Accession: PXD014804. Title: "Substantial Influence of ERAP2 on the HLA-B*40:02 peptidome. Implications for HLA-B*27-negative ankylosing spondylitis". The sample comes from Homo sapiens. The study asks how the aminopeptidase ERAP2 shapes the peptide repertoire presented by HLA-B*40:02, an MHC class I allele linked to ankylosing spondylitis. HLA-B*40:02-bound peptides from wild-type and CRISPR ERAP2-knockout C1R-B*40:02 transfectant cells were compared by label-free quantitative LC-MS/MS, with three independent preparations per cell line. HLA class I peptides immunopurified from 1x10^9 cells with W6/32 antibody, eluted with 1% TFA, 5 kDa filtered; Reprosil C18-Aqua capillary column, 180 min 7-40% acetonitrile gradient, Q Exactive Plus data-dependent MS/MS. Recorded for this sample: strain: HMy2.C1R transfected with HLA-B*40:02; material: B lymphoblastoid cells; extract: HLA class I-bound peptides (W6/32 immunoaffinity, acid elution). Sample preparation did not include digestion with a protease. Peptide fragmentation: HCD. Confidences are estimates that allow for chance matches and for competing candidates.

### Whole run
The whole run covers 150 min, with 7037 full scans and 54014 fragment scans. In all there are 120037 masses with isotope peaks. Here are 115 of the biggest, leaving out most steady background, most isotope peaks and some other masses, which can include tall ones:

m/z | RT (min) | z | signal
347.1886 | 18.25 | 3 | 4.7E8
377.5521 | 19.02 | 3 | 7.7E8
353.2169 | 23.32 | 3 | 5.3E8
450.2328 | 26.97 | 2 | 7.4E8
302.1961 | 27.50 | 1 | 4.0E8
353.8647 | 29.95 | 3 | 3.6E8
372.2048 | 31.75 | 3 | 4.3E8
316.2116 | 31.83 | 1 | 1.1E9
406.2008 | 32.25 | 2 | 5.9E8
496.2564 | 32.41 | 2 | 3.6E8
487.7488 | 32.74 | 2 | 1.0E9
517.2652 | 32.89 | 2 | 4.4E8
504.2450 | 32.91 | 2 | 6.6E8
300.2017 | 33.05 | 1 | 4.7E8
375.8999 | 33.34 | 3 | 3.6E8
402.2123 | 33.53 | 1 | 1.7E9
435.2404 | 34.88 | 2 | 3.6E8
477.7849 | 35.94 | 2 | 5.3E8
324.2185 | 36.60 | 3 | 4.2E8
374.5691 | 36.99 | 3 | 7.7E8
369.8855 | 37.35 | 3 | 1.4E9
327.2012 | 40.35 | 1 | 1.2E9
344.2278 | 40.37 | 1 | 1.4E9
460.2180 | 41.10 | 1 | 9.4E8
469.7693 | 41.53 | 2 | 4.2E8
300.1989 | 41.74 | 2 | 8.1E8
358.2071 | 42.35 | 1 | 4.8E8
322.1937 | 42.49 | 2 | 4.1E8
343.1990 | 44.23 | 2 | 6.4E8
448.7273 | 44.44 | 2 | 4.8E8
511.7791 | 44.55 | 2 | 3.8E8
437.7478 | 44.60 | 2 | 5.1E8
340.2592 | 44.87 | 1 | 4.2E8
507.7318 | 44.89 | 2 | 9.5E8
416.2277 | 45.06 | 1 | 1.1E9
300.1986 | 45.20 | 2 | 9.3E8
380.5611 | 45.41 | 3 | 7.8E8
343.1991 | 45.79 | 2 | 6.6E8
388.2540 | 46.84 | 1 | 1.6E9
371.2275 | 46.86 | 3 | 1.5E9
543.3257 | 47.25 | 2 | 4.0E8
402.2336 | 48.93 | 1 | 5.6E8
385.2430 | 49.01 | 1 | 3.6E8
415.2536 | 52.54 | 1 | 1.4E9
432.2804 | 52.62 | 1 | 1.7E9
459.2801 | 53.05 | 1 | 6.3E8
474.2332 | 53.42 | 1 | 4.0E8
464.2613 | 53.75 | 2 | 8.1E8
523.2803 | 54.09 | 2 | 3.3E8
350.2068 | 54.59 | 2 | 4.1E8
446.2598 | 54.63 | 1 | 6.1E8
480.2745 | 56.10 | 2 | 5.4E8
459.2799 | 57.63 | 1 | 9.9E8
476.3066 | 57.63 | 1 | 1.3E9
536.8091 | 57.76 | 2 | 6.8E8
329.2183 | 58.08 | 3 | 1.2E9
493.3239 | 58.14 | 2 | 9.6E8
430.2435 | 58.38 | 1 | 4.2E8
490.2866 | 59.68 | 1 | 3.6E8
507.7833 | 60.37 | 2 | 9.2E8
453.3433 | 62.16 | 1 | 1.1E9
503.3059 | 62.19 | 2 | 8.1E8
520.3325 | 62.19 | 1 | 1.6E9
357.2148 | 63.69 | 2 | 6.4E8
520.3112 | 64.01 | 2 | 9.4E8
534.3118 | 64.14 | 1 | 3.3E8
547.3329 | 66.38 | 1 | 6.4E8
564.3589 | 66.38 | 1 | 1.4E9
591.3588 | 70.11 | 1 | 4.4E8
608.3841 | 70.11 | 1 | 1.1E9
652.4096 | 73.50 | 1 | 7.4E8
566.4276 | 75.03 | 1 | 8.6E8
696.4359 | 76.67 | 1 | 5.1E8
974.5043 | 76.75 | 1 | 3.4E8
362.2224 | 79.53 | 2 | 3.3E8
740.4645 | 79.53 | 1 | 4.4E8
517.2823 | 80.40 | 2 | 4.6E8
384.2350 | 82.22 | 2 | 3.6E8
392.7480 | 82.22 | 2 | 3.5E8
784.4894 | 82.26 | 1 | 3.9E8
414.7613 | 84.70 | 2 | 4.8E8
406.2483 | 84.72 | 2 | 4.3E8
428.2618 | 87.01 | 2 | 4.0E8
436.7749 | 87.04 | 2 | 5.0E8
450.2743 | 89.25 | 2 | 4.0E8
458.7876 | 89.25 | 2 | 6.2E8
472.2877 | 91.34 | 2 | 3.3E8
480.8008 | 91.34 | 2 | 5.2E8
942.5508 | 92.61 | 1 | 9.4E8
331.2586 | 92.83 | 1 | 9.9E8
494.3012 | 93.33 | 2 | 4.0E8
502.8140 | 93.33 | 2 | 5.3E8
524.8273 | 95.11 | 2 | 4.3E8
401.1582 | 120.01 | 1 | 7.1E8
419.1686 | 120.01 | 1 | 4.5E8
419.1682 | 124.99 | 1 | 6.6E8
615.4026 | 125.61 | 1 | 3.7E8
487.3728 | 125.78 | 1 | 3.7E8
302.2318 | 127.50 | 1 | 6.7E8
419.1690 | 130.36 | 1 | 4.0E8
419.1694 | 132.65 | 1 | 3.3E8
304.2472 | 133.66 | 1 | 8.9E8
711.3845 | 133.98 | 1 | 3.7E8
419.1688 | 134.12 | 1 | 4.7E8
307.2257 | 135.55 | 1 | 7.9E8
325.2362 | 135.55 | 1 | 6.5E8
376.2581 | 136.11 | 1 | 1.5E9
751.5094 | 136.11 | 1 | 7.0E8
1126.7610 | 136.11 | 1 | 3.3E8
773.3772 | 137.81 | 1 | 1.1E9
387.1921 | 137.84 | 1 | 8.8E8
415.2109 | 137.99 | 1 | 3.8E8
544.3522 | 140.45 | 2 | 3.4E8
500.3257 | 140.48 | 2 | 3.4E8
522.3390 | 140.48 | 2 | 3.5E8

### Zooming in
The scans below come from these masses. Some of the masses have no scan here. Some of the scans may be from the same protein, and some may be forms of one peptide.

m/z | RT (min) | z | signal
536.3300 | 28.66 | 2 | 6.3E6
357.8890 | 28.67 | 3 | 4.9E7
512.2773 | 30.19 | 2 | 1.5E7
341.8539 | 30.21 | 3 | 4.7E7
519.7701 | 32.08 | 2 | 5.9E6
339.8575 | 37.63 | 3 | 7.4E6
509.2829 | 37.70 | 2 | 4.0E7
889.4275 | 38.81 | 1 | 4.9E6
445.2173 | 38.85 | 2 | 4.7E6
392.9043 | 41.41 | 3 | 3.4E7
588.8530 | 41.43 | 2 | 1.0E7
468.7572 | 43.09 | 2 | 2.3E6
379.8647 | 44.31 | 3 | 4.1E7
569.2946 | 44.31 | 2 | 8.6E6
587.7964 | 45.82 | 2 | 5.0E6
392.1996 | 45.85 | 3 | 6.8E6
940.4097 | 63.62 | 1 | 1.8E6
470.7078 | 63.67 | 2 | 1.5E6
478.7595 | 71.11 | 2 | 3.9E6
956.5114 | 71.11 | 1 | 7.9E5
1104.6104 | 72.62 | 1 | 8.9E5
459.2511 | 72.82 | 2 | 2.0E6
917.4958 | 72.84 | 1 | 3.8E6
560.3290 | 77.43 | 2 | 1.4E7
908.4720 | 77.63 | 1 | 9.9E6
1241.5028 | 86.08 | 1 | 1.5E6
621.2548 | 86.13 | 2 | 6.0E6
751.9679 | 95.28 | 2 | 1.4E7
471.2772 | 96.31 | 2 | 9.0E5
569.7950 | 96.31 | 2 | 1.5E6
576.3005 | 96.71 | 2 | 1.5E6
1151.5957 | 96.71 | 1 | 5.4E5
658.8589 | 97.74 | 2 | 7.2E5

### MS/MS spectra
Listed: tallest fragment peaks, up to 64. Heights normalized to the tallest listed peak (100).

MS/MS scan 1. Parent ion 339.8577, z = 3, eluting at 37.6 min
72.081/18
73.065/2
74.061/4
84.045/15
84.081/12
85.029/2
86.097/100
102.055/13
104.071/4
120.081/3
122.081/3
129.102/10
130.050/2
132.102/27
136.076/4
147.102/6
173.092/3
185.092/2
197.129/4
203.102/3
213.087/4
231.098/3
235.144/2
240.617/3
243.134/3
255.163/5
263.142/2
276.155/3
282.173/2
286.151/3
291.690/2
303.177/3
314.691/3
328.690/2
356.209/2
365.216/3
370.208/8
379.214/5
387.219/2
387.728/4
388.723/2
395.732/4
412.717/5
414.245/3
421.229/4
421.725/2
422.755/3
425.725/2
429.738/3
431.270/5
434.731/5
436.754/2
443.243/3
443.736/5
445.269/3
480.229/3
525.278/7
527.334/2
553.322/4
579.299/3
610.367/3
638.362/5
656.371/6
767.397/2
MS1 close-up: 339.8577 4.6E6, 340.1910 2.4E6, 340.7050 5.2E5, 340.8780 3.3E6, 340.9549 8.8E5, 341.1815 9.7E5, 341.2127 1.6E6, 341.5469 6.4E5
Peptide candidates:
- REKIETEL (99%)
Fragment ions: y1+ (132.102); b2+ (286.151); b3+ (414.245); b4+ (527.334); b5+ (656.371); b5++ (328.690); b6++ (379.214); b7++ (443.736); y2-H2O+ (243.134); b4-H2O++ (255.163); b5-H2O+ (638.362); b6-H2O++ (370.208); b7-H2O++ (434.731); internal ET-CO (203.102); internal ET-H2O (213.087); internal ET (231.098); imm(T) (74.061); imm(E-H2O) (84.045); imm(K-NH3) (84.081); imm(L/I) (86.097); imm(E) (102.055)

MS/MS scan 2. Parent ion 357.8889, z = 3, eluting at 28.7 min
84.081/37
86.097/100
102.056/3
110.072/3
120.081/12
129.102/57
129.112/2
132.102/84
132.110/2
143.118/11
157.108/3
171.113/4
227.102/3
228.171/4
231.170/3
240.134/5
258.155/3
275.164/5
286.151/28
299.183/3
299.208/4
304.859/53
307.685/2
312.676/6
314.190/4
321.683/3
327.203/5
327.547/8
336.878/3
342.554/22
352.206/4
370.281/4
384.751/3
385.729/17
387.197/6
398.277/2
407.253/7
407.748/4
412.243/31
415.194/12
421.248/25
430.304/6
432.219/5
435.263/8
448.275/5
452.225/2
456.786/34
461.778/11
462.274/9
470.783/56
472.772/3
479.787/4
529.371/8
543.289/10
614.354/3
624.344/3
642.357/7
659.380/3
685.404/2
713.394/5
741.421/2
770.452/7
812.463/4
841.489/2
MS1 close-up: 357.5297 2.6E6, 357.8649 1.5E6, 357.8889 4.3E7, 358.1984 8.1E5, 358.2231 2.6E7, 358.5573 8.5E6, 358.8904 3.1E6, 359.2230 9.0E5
Peptide candidates:
- REEKVKAVL (99%)
Fragment ions: y1+ (132.102); y2+ (231.170); y4+ (430.304); y5+ (529.371); b2+ (286.151); b3+ (415.194); b4+ (543.289); b5+ (642.357); b5++ (321.683); b6+ (770.452); b6++ (385.729); b7+ (841.489); b7++ (421.248); b8++ (470.783); y7-H2O++ (384.751); b5-H2O+ (624.344); b5-H2O++ (312.676); b7-H2O++ (412.243); b8-H2O++ (461.778); b8-NH3++ (462.274); a1+ (129.112); a2+ (258.155); a3+ (387.197); internal AV-CO (143.118); internal AV (171.113); internal KV (228.171); internal VKA (299.208); internal VKAV (398.277); imm(K-NH3) (84.081); imm(L/I) (86.097); imm(E) (102.056)

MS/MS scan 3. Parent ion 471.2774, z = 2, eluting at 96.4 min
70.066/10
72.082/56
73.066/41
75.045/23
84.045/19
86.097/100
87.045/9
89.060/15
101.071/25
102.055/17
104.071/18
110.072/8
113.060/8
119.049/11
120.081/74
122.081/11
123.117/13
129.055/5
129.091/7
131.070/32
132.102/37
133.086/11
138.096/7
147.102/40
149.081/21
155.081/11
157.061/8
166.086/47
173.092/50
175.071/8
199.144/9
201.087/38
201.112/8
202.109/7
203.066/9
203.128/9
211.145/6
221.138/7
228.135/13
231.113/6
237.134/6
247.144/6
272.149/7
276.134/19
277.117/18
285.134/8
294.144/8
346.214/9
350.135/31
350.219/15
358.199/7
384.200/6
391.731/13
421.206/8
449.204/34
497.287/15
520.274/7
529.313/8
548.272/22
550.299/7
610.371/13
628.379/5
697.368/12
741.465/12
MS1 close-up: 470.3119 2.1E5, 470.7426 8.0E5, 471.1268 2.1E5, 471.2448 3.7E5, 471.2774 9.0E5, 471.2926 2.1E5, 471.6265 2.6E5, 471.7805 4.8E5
Peptide candidates:
- AELVHFLL (99%)
Fragment ions: y1+ (132.102); y4+ (529.313); y5+ (628.379); y6+ (741.465); b2+ (201.087); b5+ (550.299); b6+ (697.368); a2+ (173.092); internal LVH (350.219); internal VHF (384.200); internal LVHF (497.287); imm(V) (72.082); imm(E-H2O) (84.045); imm(L/I) (86.097); imm(E) (102.055); imm(H) (110.072); imm(F) (120.081)

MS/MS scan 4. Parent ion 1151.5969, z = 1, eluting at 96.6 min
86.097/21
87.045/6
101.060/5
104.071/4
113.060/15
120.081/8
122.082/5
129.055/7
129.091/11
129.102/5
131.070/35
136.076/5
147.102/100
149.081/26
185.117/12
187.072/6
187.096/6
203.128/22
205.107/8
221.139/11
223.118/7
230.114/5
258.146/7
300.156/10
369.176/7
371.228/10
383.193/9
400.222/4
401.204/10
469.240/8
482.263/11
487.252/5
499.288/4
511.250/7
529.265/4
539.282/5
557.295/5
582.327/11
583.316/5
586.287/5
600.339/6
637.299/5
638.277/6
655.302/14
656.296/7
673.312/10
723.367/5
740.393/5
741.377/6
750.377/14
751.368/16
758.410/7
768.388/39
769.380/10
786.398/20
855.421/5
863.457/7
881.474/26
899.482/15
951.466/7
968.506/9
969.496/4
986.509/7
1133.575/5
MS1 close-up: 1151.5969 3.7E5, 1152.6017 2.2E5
Peptide candidates:
- GELTQGSLLSF (99%)
Fragment ions: b2+ (187.072); b3+ (300.156); b4+ (401.204); b5+ (529.265); b6+ (586.287); b7+ (673.312); b8+ (786.398); b9+ (899.482); b10+ (986.509); b5-H2O+ (511.250); b7-H2O+ (655.302); b7-NH3+ (656.296); b8-H2O+ (768.388); b8-NH3+ (769.380); b9-H2O+ (881.474); b10-H2O+ (968.506); b10-NH3+ (969.496); a8+ (758.410); p-H2O+ (1133.575); internal GSL (258.146); internal GSLL (371.228); internal LTQG (400.222); imm(L/I) (86.097); imm(F) (120.081)

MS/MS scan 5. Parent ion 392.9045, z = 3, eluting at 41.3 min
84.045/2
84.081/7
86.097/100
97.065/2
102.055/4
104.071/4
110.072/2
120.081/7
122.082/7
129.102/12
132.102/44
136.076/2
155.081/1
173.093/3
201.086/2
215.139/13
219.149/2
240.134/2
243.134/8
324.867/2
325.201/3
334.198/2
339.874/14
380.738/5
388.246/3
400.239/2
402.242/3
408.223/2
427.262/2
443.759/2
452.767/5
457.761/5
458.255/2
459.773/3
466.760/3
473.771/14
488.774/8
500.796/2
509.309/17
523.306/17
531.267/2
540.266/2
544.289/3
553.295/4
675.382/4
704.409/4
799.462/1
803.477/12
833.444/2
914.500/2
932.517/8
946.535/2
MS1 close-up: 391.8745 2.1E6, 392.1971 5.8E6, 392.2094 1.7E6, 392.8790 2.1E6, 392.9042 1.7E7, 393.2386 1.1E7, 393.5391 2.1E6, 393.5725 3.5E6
Peptide candidates:
- IEKKKGDFVL (90%)
Fragment ions: y1+ (132.102); b2+ (243.134); b7+ (799.462); b7++ (400.239); b8+ (946.535); b8++ (473.771); b9++ (523.306); a2+ (215.139); imm(E-H2O) (84.045); imm(K-NH3) (84.081); imm(L/I) (86.097); imm(E) (102.055); imm(F) (120.081)

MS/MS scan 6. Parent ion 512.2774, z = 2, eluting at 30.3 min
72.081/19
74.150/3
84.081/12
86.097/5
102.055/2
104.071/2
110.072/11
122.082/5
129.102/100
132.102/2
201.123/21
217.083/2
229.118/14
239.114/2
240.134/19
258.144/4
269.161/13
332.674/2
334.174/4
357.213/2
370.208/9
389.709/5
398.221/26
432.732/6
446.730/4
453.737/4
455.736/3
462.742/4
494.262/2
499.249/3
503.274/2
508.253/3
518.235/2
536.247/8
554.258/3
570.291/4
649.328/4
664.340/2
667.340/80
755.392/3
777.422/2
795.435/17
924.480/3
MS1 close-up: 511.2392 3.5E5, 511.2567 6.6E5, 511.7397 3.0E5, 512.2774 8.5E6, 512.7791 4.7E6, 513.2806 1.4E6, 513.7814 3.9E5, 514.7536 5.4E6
Peptide candidates:
- VEKPAETHL (99%)
Fragment ions: y1+ (132.102); y2+ (269.161); y3+ (370.208); y4+ (499.249); y5+ (570.291); y6+ (667.340); y6++ (334.174); y7+ (795.435); y7++ (398.221); y8+ (924.480); y8++ (462.742); b2+ (229.118); b3+ (357.213); b7+ (755.392); b8++ (446.730); y6-H2O+ (649.328); y7-H2O+ (777.422); y7-NH3++ (389.709); y8-H2O++ (453.737); a2+ (201.123); p-H2O++ (503.274); internal TH (239.114); internal EK-H2O (240.134); internal EK (258.144); internal PAETH (536.247); imm(V) (72.081); imm(K-NH3) (84.081); imm(L/I) (86.097); imm(E) (102.055); imm(H) (110.072)

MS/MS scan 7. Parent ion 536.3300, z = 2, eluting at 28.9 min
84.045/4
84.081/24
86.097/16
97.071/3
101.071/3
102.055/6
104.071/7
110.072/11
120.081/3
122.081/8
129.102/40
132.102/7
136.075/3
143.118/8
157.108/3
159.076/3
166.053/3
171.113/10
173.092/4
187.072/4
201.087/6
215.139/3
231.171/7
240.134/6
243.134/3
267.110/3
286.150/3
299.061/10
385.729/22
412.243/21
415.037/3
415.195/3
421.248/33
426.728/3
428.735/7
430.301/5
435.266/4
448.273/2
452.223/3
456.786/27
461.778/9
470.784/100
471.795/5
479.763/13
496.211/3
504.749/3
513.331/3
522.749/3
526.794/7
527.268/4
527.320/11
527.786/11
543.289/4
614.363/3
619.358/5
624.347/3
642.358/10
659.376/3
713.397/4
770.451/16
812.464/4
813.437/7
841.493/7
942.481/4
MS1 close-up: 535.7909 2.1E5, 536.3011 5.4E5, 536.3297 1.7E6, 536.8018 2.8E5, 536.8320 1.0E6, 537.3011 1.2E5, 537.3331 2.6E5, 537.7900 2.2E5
Same neutral mass as scan 2, at another charge and at about the same time. The peaks in common include that scan's b6+, b6++, b7+, b7++, b8++, y1+, y2+ and y4+.
Peptide candidates:
- REEKVKAVL (99%)
Fragment ions: y1+ (132.102); y2+ (231.171); y4+ (430.301); b2+ (286.150); b3+ (415.195); b4+ (543.289); b5+ (642.358); b6+ (770.451); b6++ (385.729); b7+ (841.493); b7++ (421.248); b8++ (470.784); b5-H2O+ (624.347); b7-H2O++ (412.243); b8-H2O++ (461.778); a5+ (614.363); p-H2O++ (527.320); internal AV-CO (143.118); internal AV (171.113); imm(E-H2O) (84.045); imm(K-NH3) (84.081); imm(L/I) (86.097); imm(E) (102.055)

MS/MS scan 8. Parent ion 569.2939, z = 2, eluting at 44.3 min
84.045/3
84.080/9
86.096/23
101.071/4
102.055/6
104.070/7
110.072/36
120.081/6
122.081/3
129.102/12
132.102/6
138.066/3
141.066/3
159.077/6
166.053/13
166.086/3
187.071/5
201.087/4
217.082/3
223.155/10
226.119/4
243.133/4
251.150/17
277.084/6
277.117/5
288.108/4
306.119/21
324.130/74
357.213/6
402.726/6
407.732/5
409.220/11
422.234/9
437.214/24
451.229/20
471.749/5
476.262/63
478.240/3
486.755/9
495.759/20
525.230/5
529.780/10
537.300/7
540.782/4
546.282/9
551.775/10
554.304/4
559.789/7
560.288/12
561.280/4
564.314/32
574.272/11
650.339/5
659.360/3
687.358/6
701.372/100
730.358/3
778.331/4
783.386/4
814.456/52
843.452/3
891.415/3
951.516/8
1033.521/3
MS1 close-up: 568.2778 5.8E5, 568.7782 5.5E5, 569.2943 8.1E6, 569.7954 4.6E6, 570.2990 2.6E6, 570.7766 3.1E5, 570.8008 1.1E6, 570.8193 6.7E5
Peptide candidates:
- GEHLHIREF (99%)
Fragment ions: y1+ (166.086); y3+ (451.229); y4+ (564.314); y5+ (701.372); y6+ (814.456); y6++ (407.732); y7+ (951.516); y7++ (476.262); y8++ (540.782); b2+ (187.071); b3+ (324.130); b4+ (437.214); b5+ (574.272); b6+ (687.358); b7+ (843.452); b7++ (422.234); b8++ (486.755); y2-H2O+ (277.117); b3-H2O+ (306.119); b8-NH3++ (478.240); a2+ (159.077); a4+ (409.220); a5+ (546.282); a6+ (659.360); p-H2O++ (560.288); internal HL-CO (223.155); internal HL (251.150); imm(E-H2O) (84.045); imm(L/I) (86.096); imm(E) (102.055); imm(H) (110.072); imm(F) (120.081)

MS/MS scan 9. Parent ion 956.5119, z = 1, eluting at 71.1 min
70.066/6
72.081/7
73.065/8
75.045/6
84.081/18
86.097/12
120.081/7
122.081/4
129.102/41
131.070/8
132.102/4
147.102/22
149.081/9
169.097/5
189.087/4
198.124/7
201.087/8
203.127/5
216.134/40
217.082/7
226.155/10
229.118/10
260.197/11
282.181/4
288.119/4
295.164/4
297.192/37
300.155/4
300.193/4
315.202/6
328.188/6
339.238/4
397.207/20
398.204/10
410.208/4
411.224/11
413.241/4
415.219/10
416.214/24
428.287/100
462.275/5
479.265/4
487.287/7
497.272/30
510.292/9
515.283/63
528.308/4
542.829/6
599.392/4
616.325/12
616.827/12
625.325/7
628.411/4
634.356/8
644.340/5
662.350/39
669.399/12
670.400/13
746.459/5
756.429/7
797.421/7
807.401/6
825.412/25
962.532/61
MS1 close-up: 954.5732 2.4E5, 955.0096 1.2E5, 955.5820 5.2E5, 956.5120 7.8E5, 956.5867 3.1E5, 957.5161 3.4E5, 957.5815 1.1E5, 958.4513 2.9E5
Peptide candidates:
- AESKVFYL (99%)
Fragment ions: y1+ (132.102); y2+ (295.164); y5+ (669.399); y6+ (756.429); b2+ (201.087); b3+ (288.119); b4+ (416.214); b5+ (515.283); b6+ (662.350); b7+ (825.412); b4-H2O+ (398.204); b5-H2O+ (497.272); b6-H2O+ (644.340); b7-H2O+ (807.401); a5+ (487.287); a6+ (634.356); a7+ (797.421); internal SKV-H2O (297.192); internal SKV (315.202); internal VFY (410.208); imm(V) (72.081); imm(K-NH3) (84.081); imm(L/I) (86.097); imm(F) (120.081)

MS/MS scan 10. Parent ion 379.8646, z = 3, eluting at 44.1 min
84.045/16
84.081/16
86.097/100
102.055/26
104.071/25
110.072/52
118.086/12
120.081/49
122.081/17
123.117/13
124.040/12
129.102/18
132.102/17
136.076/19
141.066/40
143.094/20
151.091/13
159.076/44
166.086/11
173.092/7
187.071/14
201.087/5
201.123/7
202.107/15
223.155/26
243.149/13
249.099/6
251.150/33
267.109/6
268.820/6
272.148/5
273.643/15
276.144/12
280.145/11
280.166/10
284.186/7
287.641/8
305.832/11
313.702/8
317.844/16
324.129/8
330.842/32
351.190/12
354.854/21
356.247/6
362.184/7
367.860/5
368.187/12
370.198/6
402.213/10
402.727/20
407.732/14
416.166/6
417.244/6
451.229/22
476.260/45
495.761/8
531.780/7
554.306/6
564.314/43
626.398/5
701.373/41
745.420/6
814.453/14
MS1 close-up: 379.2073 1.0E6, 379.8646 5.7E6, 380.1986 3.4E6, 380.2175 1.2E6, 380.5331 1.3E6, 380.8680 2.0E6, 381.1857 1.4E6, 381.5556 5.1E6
The same neutral mass as scan 8, at another charge and at about the same time. The peaks in common include scan 8's b3+, y1+, y3+, y4+, y5+, y6+, y6++ and y7++.
Peptide candidates:
- GEHLHIREF (99%)
Fragment ions: y1+ (166.086); y3+ (451.229); y4+ (564.314); y5+ (701.373); y5++ (351.190); y6+ (814.453); y6++ (407.732); y7++ (476.260); y7+++ (317.844); b2+ (187.071); b3+ (324.129); b5++ (287.641); y8-H2O++ (531.780); a2+ (159.076); internal HL-CO (223.155); internal EH-H2O (249.099); internal HL (251.150); internal EH (267.109); imm(E-H2O) (84.045); imm(L/I) (86.097); imm(E) (102.055); imm(H) (110.072); imm(F) (120.081)

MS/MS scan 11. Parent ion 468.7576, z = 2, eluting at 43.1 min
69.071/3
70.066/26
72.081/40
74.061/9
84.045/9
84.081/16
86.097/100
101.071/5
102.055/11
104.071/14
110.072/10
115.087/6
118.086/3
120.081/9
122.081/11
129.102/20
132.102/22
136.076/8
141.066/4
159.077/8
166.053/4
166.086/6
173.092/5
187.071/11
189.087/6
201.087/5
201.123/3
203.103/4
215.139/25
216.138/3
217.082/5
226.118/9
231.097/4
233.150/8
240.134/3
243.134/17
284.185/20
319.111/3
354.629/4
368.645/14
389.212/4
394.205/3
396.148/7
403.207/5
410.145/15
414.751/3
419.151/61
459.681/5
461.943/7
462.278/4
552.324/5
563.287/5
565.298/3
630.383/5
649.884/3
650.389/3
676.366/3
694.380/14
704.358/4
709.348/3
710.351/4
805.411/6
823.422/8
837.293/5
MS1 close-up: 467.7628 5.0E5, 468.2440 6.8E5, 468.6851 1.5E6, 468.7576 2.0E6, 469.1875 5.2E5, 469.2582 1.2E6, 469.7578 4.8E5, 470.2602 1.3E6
Peptide candidates:
- IESKM[Oxidation]VTL (99%)
Fragment ions: y1+ (132.102); y2+ (233.150); y6+ (694.380); y7+ (823.422); b2+ (243.134); b6+ (704.358); b7+ (805.411); b7++ (403.207); y6-CH4SO+ (630.383); y6-H2O+ (676.366); b7-H2O++ (394.205); a2+ (215.139); imm(V) (72.081); imm(T) (74.061); imm(E-H2O) (84.045); imm(K-NH3) (84.081); imm(L/I) (86.097); imm(E) (102.055)

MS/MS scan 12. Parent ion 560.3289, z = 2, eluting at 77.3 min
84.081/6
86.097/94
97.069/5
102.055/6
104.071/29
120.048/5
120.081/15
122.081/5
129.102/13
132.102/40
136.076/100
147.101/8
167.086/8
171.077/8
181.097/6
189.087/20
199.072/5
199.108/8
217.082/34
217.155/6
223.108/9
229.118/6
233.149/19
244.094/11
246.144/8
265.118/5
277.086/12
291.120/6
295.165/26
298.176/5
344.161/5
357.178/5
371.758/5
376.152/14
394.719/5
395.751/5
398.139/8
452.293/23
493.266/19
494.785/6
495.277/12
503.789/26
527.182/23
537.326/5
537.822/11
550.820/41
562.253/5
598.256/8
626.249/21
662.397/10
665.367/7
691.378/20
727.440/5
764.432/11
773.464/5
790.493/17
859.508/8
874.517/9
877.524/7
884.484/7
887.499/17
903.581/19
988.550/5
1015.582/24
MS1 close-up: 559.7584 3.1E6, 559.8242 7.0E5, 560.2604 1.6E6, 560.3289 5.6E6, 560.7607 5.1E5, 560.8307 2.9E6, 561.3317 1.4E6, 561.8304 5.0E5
Peptide candidates:
- SELKRLFNL (99%)
Fragment ions: y1+ (132.102); y2+ (246.144); y5+ (662.397); y6+ (790.493); y6++ (395.751); y7+ (903.581); y7++ (452.293); b2+ (217.082); b6+ (727.440); b7+ (874.517); b8+ (988.550); b8++ (494.785); y2-NH3+ (229.118); y6-NH3+ (773.464); y8-NH3+ (1015.582); b2-H2O+ (199.072); a2+ (189.087); imm(K-NH3) (84.081); imm(L/I) (86.097); imm(E) (102.055); imm(F) (120.081)

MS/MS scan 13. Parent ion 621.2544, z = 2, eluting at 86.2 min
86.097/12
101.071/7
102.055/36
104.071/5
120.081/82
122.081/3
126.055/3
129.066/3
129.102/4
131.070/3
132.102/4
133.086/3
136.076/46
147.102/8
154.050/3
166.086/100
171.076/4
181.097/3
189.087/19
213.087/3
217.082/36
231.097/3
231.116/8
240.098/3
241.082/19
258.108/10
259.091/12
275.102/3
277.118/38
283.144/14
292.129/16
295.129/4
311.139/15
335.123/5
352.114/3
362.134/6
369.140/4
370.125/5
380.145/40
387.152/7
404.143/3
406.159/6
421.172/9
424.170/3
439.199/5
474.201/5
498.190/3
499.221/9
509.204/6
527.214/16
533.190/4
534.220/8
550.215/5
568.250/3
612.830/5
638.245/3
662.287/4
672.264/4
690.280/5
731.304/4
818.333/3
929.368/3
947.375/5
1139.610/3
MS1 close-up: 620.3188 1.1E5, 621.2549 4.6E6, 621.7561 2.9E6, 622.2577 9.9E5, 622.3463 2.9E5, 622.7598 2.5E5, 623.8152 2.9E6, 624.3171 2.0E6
Peptide candidates:
- SEYFYQEEF (99%)
Fragment ions: y1+ (166.086); y2+ (295.129); y3+ (424.170); b2+ (217.082); b3+ (380.145); b4+ (527.214); b5+ (690.280); b6+ (818.333); b7+ (947.375); y2-H2O+ (277.118); y3-H2O+ (406.159); y4-H2O+ (534.220); b3-H2O+ (362.134); b4-H2O+ (509.204); b5-H2O+ (672.264); b7-H2O+ (929.368); a2+ (189.087); a4+ (499.221); a5+ (662.287); internal EE-CO (231.097); internal QE-H2O (240.098); internal EE-H2O (241.082); internal QE (258.108); internal EE (259.091); internal YF-CO (283.144); internal YQ (292.129); internal YF (311.139); internal QEE-H2O (369.140); internal QEE (387.152); internal YQE (421.172); internal FYQ (439.199); internal YFY (474.201); internal YQEE (550.215); imm(Q) (101.071); imm(E) (102.055); imm(F) (120.081); imm(Y) (136.076)

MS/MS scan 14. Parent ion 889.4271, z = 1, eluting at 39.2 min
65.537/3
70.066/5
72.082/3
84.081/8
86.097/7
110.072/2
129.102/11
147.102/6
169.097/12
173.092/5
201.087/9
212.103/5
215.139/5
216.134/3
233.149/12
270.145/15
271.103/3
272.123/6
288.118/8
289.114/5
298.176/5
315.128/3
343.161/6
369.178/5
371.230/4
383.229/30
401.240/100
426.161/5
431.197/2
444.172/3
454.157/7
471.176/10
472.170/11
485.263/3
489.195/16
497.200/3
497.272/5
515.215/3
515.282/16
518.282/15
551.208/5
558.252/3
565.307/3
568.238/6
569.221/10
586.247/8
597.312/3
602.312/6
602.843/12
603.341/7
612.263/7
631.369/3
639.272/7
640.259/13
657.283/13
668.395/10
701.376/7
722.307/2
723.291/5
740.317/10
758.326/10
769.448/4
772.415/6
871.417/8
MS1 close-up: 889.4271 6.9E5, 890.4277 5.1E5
Peptide candidates:
- AESSNPATL (99%)
Fragment ions: y2+ (233.149); y4+ (401.240); y5+ (515.282); y6+ (602.312); b2+ (201.087); b3+ (288.118); b5+ (489.195); b6+ (586.247); b7+ (657.283); b8+ (758.326); y2-H2O+ (215.139); y4-H2O+ (383.229); y5-H2O+ (497.272); b5-NH3+ (472.170); b6-H2O+ (568.238); b6-NH3+ (569.221); b7-H2O+ (639.272); b7-NH3+ (640.259); b8-H2O+ (740.317); a2+ (173.092); a6+ (558.252); p-H2O+ (871.417); internal PA (169.097); internal NP (212.103); internal PAT (270.145); internal SSN-H2O (271.103); internal SSN (289.114); imm(P) (70.066); imm(L/I) (86.097)

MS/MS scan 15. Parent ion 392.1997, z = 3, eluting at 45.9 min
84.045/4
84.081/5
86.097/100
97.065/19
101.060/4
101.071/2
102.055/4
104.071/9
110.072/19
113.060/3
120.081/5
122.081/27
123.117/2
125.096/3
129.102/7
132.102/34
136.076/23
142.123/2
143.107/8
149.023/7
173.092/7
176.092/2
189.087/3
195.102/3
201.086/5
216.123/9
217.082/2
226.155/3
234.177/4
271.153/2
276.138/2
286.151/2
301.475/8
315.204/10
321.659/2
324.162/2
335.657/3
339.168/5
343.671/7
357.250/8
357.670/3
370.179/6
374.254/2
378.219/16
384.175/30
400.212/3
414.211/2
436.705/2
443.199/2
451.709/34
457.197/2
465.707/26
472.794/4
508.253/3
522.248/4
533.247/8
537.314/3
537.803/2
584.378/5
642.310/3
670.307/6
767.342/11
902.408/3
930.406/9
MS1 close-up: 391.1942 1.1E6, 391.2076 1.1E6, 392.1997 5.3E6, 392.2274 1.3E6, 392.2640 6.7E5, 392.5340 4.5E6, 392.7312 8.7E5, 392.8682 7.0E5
Peptide candidates:
- SEHERQYLL (98%)
Fragment ions: y1+ (132.102); b2+ (217.082); b6+ (767.342); b6++ (384.175); b7+ (930.406); b7++ (465.707); b8++ (522.248); b7-NH3++ (457.197); a2+ (189.087); a7+ (902.408); internal ER (286.151); internal ERQ (414.211); imm(E-H2O) (84.045); imm(L/I) (86.097); imm(Q) (101.071); imm(E) (102.055); imm(H) (110.072); imm(Y) (136.076)

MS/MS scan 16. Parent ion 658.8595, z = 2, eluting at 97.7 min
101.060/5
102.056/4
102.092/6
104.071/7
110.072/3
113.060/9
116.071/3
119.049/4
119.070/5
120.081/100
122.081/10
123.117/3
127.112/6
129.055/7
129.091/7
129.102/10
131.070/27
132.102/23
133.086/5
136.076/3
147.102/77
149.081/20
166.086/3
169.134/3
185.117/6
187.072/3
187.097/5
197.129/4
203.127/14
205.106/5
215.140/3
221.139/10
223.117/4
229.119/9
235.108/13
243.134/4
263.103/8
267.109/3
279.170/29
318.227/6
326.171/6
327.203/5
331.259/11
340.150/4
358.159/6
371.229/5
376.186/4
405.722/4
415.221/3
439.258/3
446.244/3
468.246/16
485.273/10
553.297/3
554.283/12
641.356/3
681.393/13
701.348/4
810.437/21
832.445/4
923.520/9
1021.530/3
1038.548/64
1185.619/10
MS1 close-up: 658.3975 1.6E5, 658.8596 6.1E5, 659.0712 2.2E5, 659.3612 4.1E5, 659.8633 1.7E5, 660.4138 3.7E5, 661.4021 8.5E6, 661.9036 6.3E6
Peptide candidates:
- KELNPVELDFL (99%)
Fragment ions: y1+ (132.102); y2+ (279.170); y7+ (832.445); b3+ (371.229); b4+ (485.273); b6+ (681.393); b7+ (810.437); b7++ (405.722); b8+ (923.520); b9+ (1038.548); b10+ (1185.619); y3-H2O+ (376.186); b4-NH3+ (468.246); b9-NH3+ (1021.530); internal PV-CO (169.134); internal PV (197.129); internal EL-CO (215.140); internal VE (229.119); internal DF-CO (235.108); internal EL (243.134); internal DF (263.103); internal PVE (326.171); internal ELD-H2O (340.150); internal ELD (358.159); internal PVEL (439.258); internal PVELD (554.283); internal PVELDF (701.348); imm(E) (102.056); imm(F) (120.081)

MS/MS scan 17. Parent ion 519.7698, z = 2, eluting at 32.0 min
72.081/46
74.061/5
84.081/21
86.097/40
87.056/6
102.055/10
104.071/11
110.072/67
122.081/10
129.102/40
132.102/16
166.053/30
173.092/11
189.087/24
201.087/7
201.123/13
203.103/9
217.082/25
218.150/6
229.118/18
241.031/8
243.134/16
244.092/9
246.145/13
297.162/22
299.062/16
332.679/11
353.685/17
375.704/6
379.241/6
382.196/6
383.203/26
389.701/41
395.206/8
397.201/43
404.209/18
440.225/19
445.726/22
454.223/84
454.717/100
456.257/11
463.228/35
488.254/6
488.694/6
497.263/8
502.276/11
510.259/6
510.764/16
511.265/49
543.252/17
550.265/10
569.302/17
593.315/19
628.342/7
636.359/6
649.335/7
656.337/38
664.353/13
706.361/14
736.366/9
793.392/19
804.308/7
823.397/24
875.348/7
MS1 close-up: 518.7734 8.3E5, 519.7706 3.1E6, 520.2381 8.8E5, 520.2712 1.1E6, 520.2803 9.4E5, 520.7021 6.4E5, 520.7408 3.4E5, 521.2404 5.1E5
Peptide candidates:
- REGIHANEI (85%)
- REQELHNL (5%)
More than one peptide fits the precursor and some of the fragments.
Fragment ions (best match): y1+ (132.102); b4+ (456.257); b5+ (593.315); b5++ (297.162); b6+ (664.353); b6++ (332.679); b7++ (389.701); b8++ (454.223); y2-H2O+ (243.134); y7-NH3+ (736.366); a6+ (636.359); p-H2O++ (510.764); imm(L/I) (86.097); imm(N) (87.056); imm(E) (102.055); imm(H) (110.072)

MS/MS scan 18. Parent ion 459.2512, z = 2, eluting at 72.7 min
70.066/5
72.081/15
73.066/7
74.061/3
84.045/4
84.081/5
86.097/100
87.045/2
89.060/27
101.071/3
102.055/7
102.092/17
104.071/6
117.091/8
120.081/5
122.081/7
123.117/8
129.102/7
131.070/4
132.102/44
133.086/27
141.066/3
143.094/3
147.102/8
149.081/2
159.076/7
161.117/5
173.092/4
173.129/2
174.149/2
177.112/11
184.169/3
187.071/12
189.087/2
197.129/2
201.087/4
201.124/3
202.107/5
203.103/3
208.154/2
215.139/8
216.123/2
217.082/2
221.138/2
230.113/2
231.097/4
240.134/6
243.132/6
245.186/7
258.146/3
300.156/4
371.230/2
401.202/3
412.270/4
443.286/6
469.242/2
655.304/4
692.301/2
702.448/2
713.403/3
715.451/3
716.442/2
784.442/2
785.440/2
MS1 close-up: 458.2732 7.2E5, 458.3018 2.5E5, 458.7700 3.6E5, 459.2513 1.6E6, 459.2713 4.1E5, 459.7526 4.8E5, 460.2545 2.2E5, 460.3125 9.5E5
Relative to scan 4, this peptide measures about 234.10 Da lighter. Recurring here: that scan's b2+, b3+ and b4+.
Peptide candidates:
- GELTQGSLL (98%)
Fragment ions: y1+ (132.102); y2+ (245.186); b2+ (187.071); b3+ (300.156); b4+ (401.202); y4-H2O+ (371.230); b7-H2O+ (655.304); a2+ (159.076); internal GSL-H2O (240.134); internal GSL (258.146); imm(T) (74.061); imm(E-H2O) (84.045); imm(L/I) (86.097); imm(Q) (101.071); imm(E) (102.055)

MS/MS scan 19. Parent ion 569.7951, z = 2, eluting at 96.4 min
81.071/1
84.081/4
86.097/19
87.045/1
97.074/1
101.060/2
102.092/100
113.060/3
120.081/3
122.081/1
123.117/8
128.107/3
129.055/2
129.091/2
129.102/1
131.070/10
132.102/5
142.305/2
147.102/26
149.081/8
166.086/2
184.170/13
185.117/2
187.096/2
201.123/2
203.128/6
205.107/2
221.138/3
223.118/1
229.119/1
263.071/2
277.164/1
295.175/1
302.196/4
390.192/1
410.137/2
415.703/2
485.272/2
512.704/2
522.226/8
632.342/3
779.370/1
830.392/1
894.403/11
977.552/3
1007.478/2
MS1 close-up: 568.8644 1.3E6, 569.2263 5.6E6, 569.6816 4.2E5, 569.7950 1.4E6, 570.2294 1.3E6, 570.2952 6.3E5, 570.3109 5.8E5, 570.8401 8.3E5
Peptide candidates:
- KENLFM[Oxidation]DLL (99%)
Fragment ions: y1+ (132.102); b4+ (485.272); b5+ (632.342); b6+ (779.370); b6++ (390.192); b7+ (894.403); b8+ (1007.478); imm(K-NH3) (84.081); imm(L/I) (86.097); imm(F) (120.081)

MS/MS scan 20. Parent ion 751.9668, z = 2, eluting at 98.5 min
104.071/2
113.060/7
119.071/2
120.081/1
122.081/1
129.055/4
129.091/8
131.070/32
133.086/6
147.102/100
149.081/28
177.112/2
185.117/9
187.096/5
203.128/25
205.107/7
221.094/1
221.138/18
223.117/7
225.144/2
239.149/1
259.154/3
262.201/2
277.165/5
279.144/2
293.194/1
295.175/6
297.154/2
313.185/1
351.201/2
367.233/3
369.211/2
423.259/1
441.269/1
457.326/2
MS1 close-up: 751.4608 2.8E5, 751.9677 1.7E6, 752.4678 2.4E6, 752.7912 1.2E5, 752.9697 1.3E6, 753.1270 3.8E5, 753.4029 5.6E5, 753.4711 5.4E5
Peptide candidates: not identified

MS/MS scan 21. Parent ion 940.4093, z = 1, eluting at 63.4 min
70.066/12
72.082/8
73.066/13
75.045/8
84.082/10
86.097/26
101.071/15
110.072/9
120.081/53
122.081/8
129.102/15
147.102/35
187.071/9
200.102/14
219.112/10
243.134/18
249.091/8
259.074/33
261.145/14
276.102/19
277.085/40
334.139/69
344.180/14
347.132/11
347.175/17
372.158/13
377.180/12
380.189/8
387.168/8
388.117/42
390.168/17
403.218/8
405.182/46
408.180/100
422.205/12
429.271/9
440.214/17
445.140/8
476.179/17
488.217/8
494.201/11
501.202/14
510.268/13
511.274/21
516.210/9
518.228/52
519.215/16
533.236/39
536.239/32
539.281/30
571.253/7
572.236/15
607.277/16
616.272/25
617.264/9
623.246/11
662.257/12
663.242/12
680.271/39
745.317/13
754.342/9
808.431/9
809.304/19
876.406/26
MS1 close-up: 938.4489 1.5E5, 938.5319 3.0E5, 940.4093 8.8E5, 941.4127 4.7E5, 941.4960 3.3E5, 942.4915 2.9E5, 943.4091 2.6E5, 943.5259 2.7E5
Peptide candidates:
- ADFAQM[Oxidation]EL (99%)
Fragment ions: y2+ (261.145); y3+ (408.180); y4+ (536.239); y5+ (607.277); y6+ (754.342); b2+ (187.071); b3+ (334.139); b4+ (405.182); b5+ (533.236); b6+ (680.271); b7+ (809.304); y2-H2O+ (243.134); y3-CH4SO+ (344.180); y3-H2O+ (390.168); y4-H2O+ (518.228); y4-NH3+ (519.215); b4-H2O+ (387.168); b5-NH3+ (516.210); b6-CH4SO+ (616.272); b6-H2O+ (662.257); b6-NH3+ (663.242); b7-CH4SO+ (745.317); a4+ (377.180); p-CH4SO+ (876.406); internal AQ (200.102); internal FA (219.112); internal M[Oxidation]E-CO (249.091); internal M[Oxidation]E-H2O (259.074); internal QM[Oxidation] (276.102); internal M[Oxidation]E (277.085); internal AQM[Oxidation]E (476.179); imm(L/I) (86.097); imm(Q) (101.071); imm(F) (120.081)

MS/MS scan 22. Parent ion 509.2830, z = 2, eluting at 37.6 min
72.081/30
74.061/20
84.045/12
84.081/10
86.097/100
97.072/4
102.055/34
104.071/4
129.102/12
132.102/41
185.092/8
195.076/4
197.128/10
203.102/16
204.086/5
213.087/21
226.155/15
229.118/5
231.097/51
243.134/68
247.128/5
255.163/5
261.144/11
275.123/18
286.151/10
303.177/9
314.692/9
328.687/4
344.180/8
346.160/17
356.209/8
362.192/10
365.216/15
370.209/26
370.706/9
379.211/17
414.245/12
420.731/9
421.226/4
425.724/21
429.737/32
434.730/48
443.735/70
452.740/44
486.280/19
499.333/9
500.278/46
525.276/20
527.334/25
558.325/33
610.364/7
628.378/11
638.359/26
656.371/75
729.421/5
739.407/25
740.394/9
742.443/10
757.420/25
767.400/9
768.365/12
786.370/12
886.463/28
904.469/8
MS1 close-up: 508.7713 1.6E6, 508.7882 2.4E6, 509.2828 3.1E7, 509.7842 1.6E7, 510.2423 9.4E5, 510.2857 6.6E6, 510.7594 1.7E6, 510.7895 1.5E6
The same neutral mass as scan 1, in a different charge state and at about the same time. The peaks in common include that scan's b2+, b3+, b4+, b5+, b5++, b6++, b7++ and y1+.
Peptide candidates:
- REKIETEL (99%)
Fragment ions: y1+ (132.102); y2+ (261.144); y3+ (362.192); b2+ (286.151); b3+ (414.245); b4+ (527.334); b5+ (656.371); b5++ (328.687); b6+ (757.420); b6++ (379.211); b7+ (886.463); b7++ (443.735); y2-H2O+ (243.134); y3-H2O+ (344.180); b4-H2O++ (255.163); b5-H2O+ (638.359); b6-H2O+ (739.407); b6-NH3+ (740.394); b6-H2O++ (370.209); b7-H2O++ (434.730); a4+ (499.333); a5+ (628.378); a6+ (729.421); p-H2O++ (500.278); internal ET-CO (203.102); internal ET-H2O (213.087); internal ET (231.097); imm(T) (74.061); imm(E-H2O) (84.045); imm(K-NH3) (84.081); imm(L/I) (86.097); imm(E) (102.055)

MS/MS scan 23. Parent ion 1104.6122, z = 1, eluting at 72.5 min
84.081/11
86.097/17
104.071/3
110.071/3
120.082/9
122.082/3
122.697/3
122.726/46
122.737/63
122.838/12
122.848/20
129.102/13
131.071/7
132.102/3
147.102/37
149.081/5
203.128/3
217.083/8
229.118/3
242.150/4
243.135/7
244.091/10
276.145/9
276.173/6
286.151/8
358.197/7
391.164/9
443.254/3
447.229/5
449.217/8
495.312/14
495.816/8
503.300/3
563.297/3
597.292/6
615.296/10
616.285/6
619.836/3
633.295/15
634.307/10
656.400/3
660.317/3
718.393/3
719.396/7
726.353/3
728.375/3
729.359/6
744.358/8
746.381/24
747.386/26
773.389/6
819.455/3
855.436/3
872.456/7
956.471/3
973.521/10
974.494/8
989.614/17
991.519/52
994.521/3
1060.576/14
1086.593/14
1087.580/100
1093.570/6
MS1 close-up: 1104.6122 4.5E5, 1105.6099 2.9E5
Peptide candidates:
- REYPNLVTI (90%)
Fragment ions: y1+ (132.102); y6+ (656.400); y7+ (819.455); b2+ (286.151); b3+ (449.217); b5+ (660.317); b6+ (773.389); b7+ (872.456); b8+ (973.521); b7-NH3+ (855.436); b8-NH3+ (956.471); p-H2O+ (1086.593); p-NH3+ (1087.580); imm(L/I) (86.097)

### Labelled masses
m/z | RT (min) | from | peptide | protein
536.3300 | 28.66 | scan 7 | REEKVKAVL | DNAH17
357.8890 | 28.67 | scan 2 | REEKVKAVL | DNAH17
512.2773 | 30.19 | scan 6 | VEKPAETHL | DDRGK1
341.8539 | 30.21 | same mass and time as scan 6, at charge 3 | VEKPAETHL | DDRGK1
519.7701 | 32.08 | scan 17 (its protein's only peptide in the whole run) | REGIHANEI | CDC42BPA (rests on one peptide)
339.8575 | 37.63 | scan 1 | REKIETEL | YWHAZ
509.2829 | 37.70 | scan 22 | REKIETEL | YWHAZ
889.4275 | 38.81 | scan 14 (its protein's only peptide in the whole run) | AESSNPATL | PKP4 (rests on one peptide)
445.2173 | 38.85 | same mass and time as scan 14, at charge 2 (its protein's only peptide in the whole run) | AESSNPATL | PKP4 (rests on one peptide)
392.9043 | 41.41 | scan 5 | IEKKKGDFVL | GBP4
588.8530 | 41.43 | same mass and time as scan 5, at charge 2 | IEKKKGDFVL | GBP4
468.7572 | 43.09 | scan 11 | IESKM[Oxidation]VTL | COG4
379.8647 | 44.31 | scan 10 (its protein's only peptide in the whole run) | GEHLHIREF | MAP3K14 (rests on one peptide)
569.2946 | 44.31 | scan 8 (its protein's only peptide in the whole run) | GEHLHIREF | MAP3K14 (rests on one peptide)
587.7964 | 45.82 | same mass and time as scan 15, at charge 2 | SEHERQYLL | POLR3E
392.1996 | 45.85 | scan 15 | SEHERQYLL | POLR3E
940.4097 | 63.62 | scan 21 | ADFAQM[Oxidation]EL | COG5
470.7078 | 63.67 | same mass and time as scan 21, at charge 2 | ADFAQM[Oxidation]EL | COG5
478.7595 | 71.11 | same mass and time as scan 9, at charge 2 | AESKVFYL | YWHAZ
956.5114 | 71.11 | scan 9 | AESKVFYL | YWHAZ
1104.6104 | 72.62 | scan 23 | REYPNLVTI | SP110
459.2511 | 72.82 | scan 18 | GELTQGSLL | TAP2
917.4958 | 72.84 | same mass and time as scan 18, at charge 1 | GELTQGSLL | TAP2
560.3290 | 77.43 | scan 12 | SELKRLFNL | POLR3E
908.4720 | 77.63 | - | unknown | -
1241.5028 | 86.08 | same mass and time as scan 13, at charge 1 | SEYFYQEEF | NUP205
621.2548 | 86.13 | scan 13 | SEYFYQEEF | NUP205
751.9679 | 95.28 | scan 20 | unknown | -
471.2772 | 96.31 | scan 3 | AELVHFLL | MAGEA3 (or a close relative)
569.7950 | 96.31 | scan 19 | KENLFM[Oxidation]DLL | NUP205
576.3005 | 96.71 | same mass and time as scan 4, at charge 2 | GELTQGSLLSF | TAP2
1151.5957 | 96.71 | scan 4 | GELTQGSLLSF | TAP2
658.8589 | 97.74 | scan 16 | KELNPVELDFL | DNAH17

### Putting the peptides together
- Scans 1, 9 and 22: 2 peptides of 14-3-3 protein zeta/delta (YWHAZ, P63104). These scans cover residues 83-90 and 112-119 of its 245 residues.
- Scans 2, 7 and 16: 2 peptides of Dynein axonemal heavy chain 17 (DNAH17, Q9UFH2). These scans cover residues 3743-3753 and 4193-4201 of its 4462 residues.
- Scans 4 and 18: 2 peptides of Antigen peptide transporter 2 (TAP2, Q03519). These scans cover residues 402-412 of its 686 residues.
- Scans 12 and 15: 2 peptides of DNA-directed RNA polymerase III subunit RPC5 (POLR3E, Q9NVU0). These scans cover residues 218-226 and 579-587 of its 708 residues.
- Scans 13 and 19: 2 peptides of Nuclear pore complex protein Nup205 (NUP205, Q92621). These scans cover residues 379-387 and 859-867 of its 2012 residues.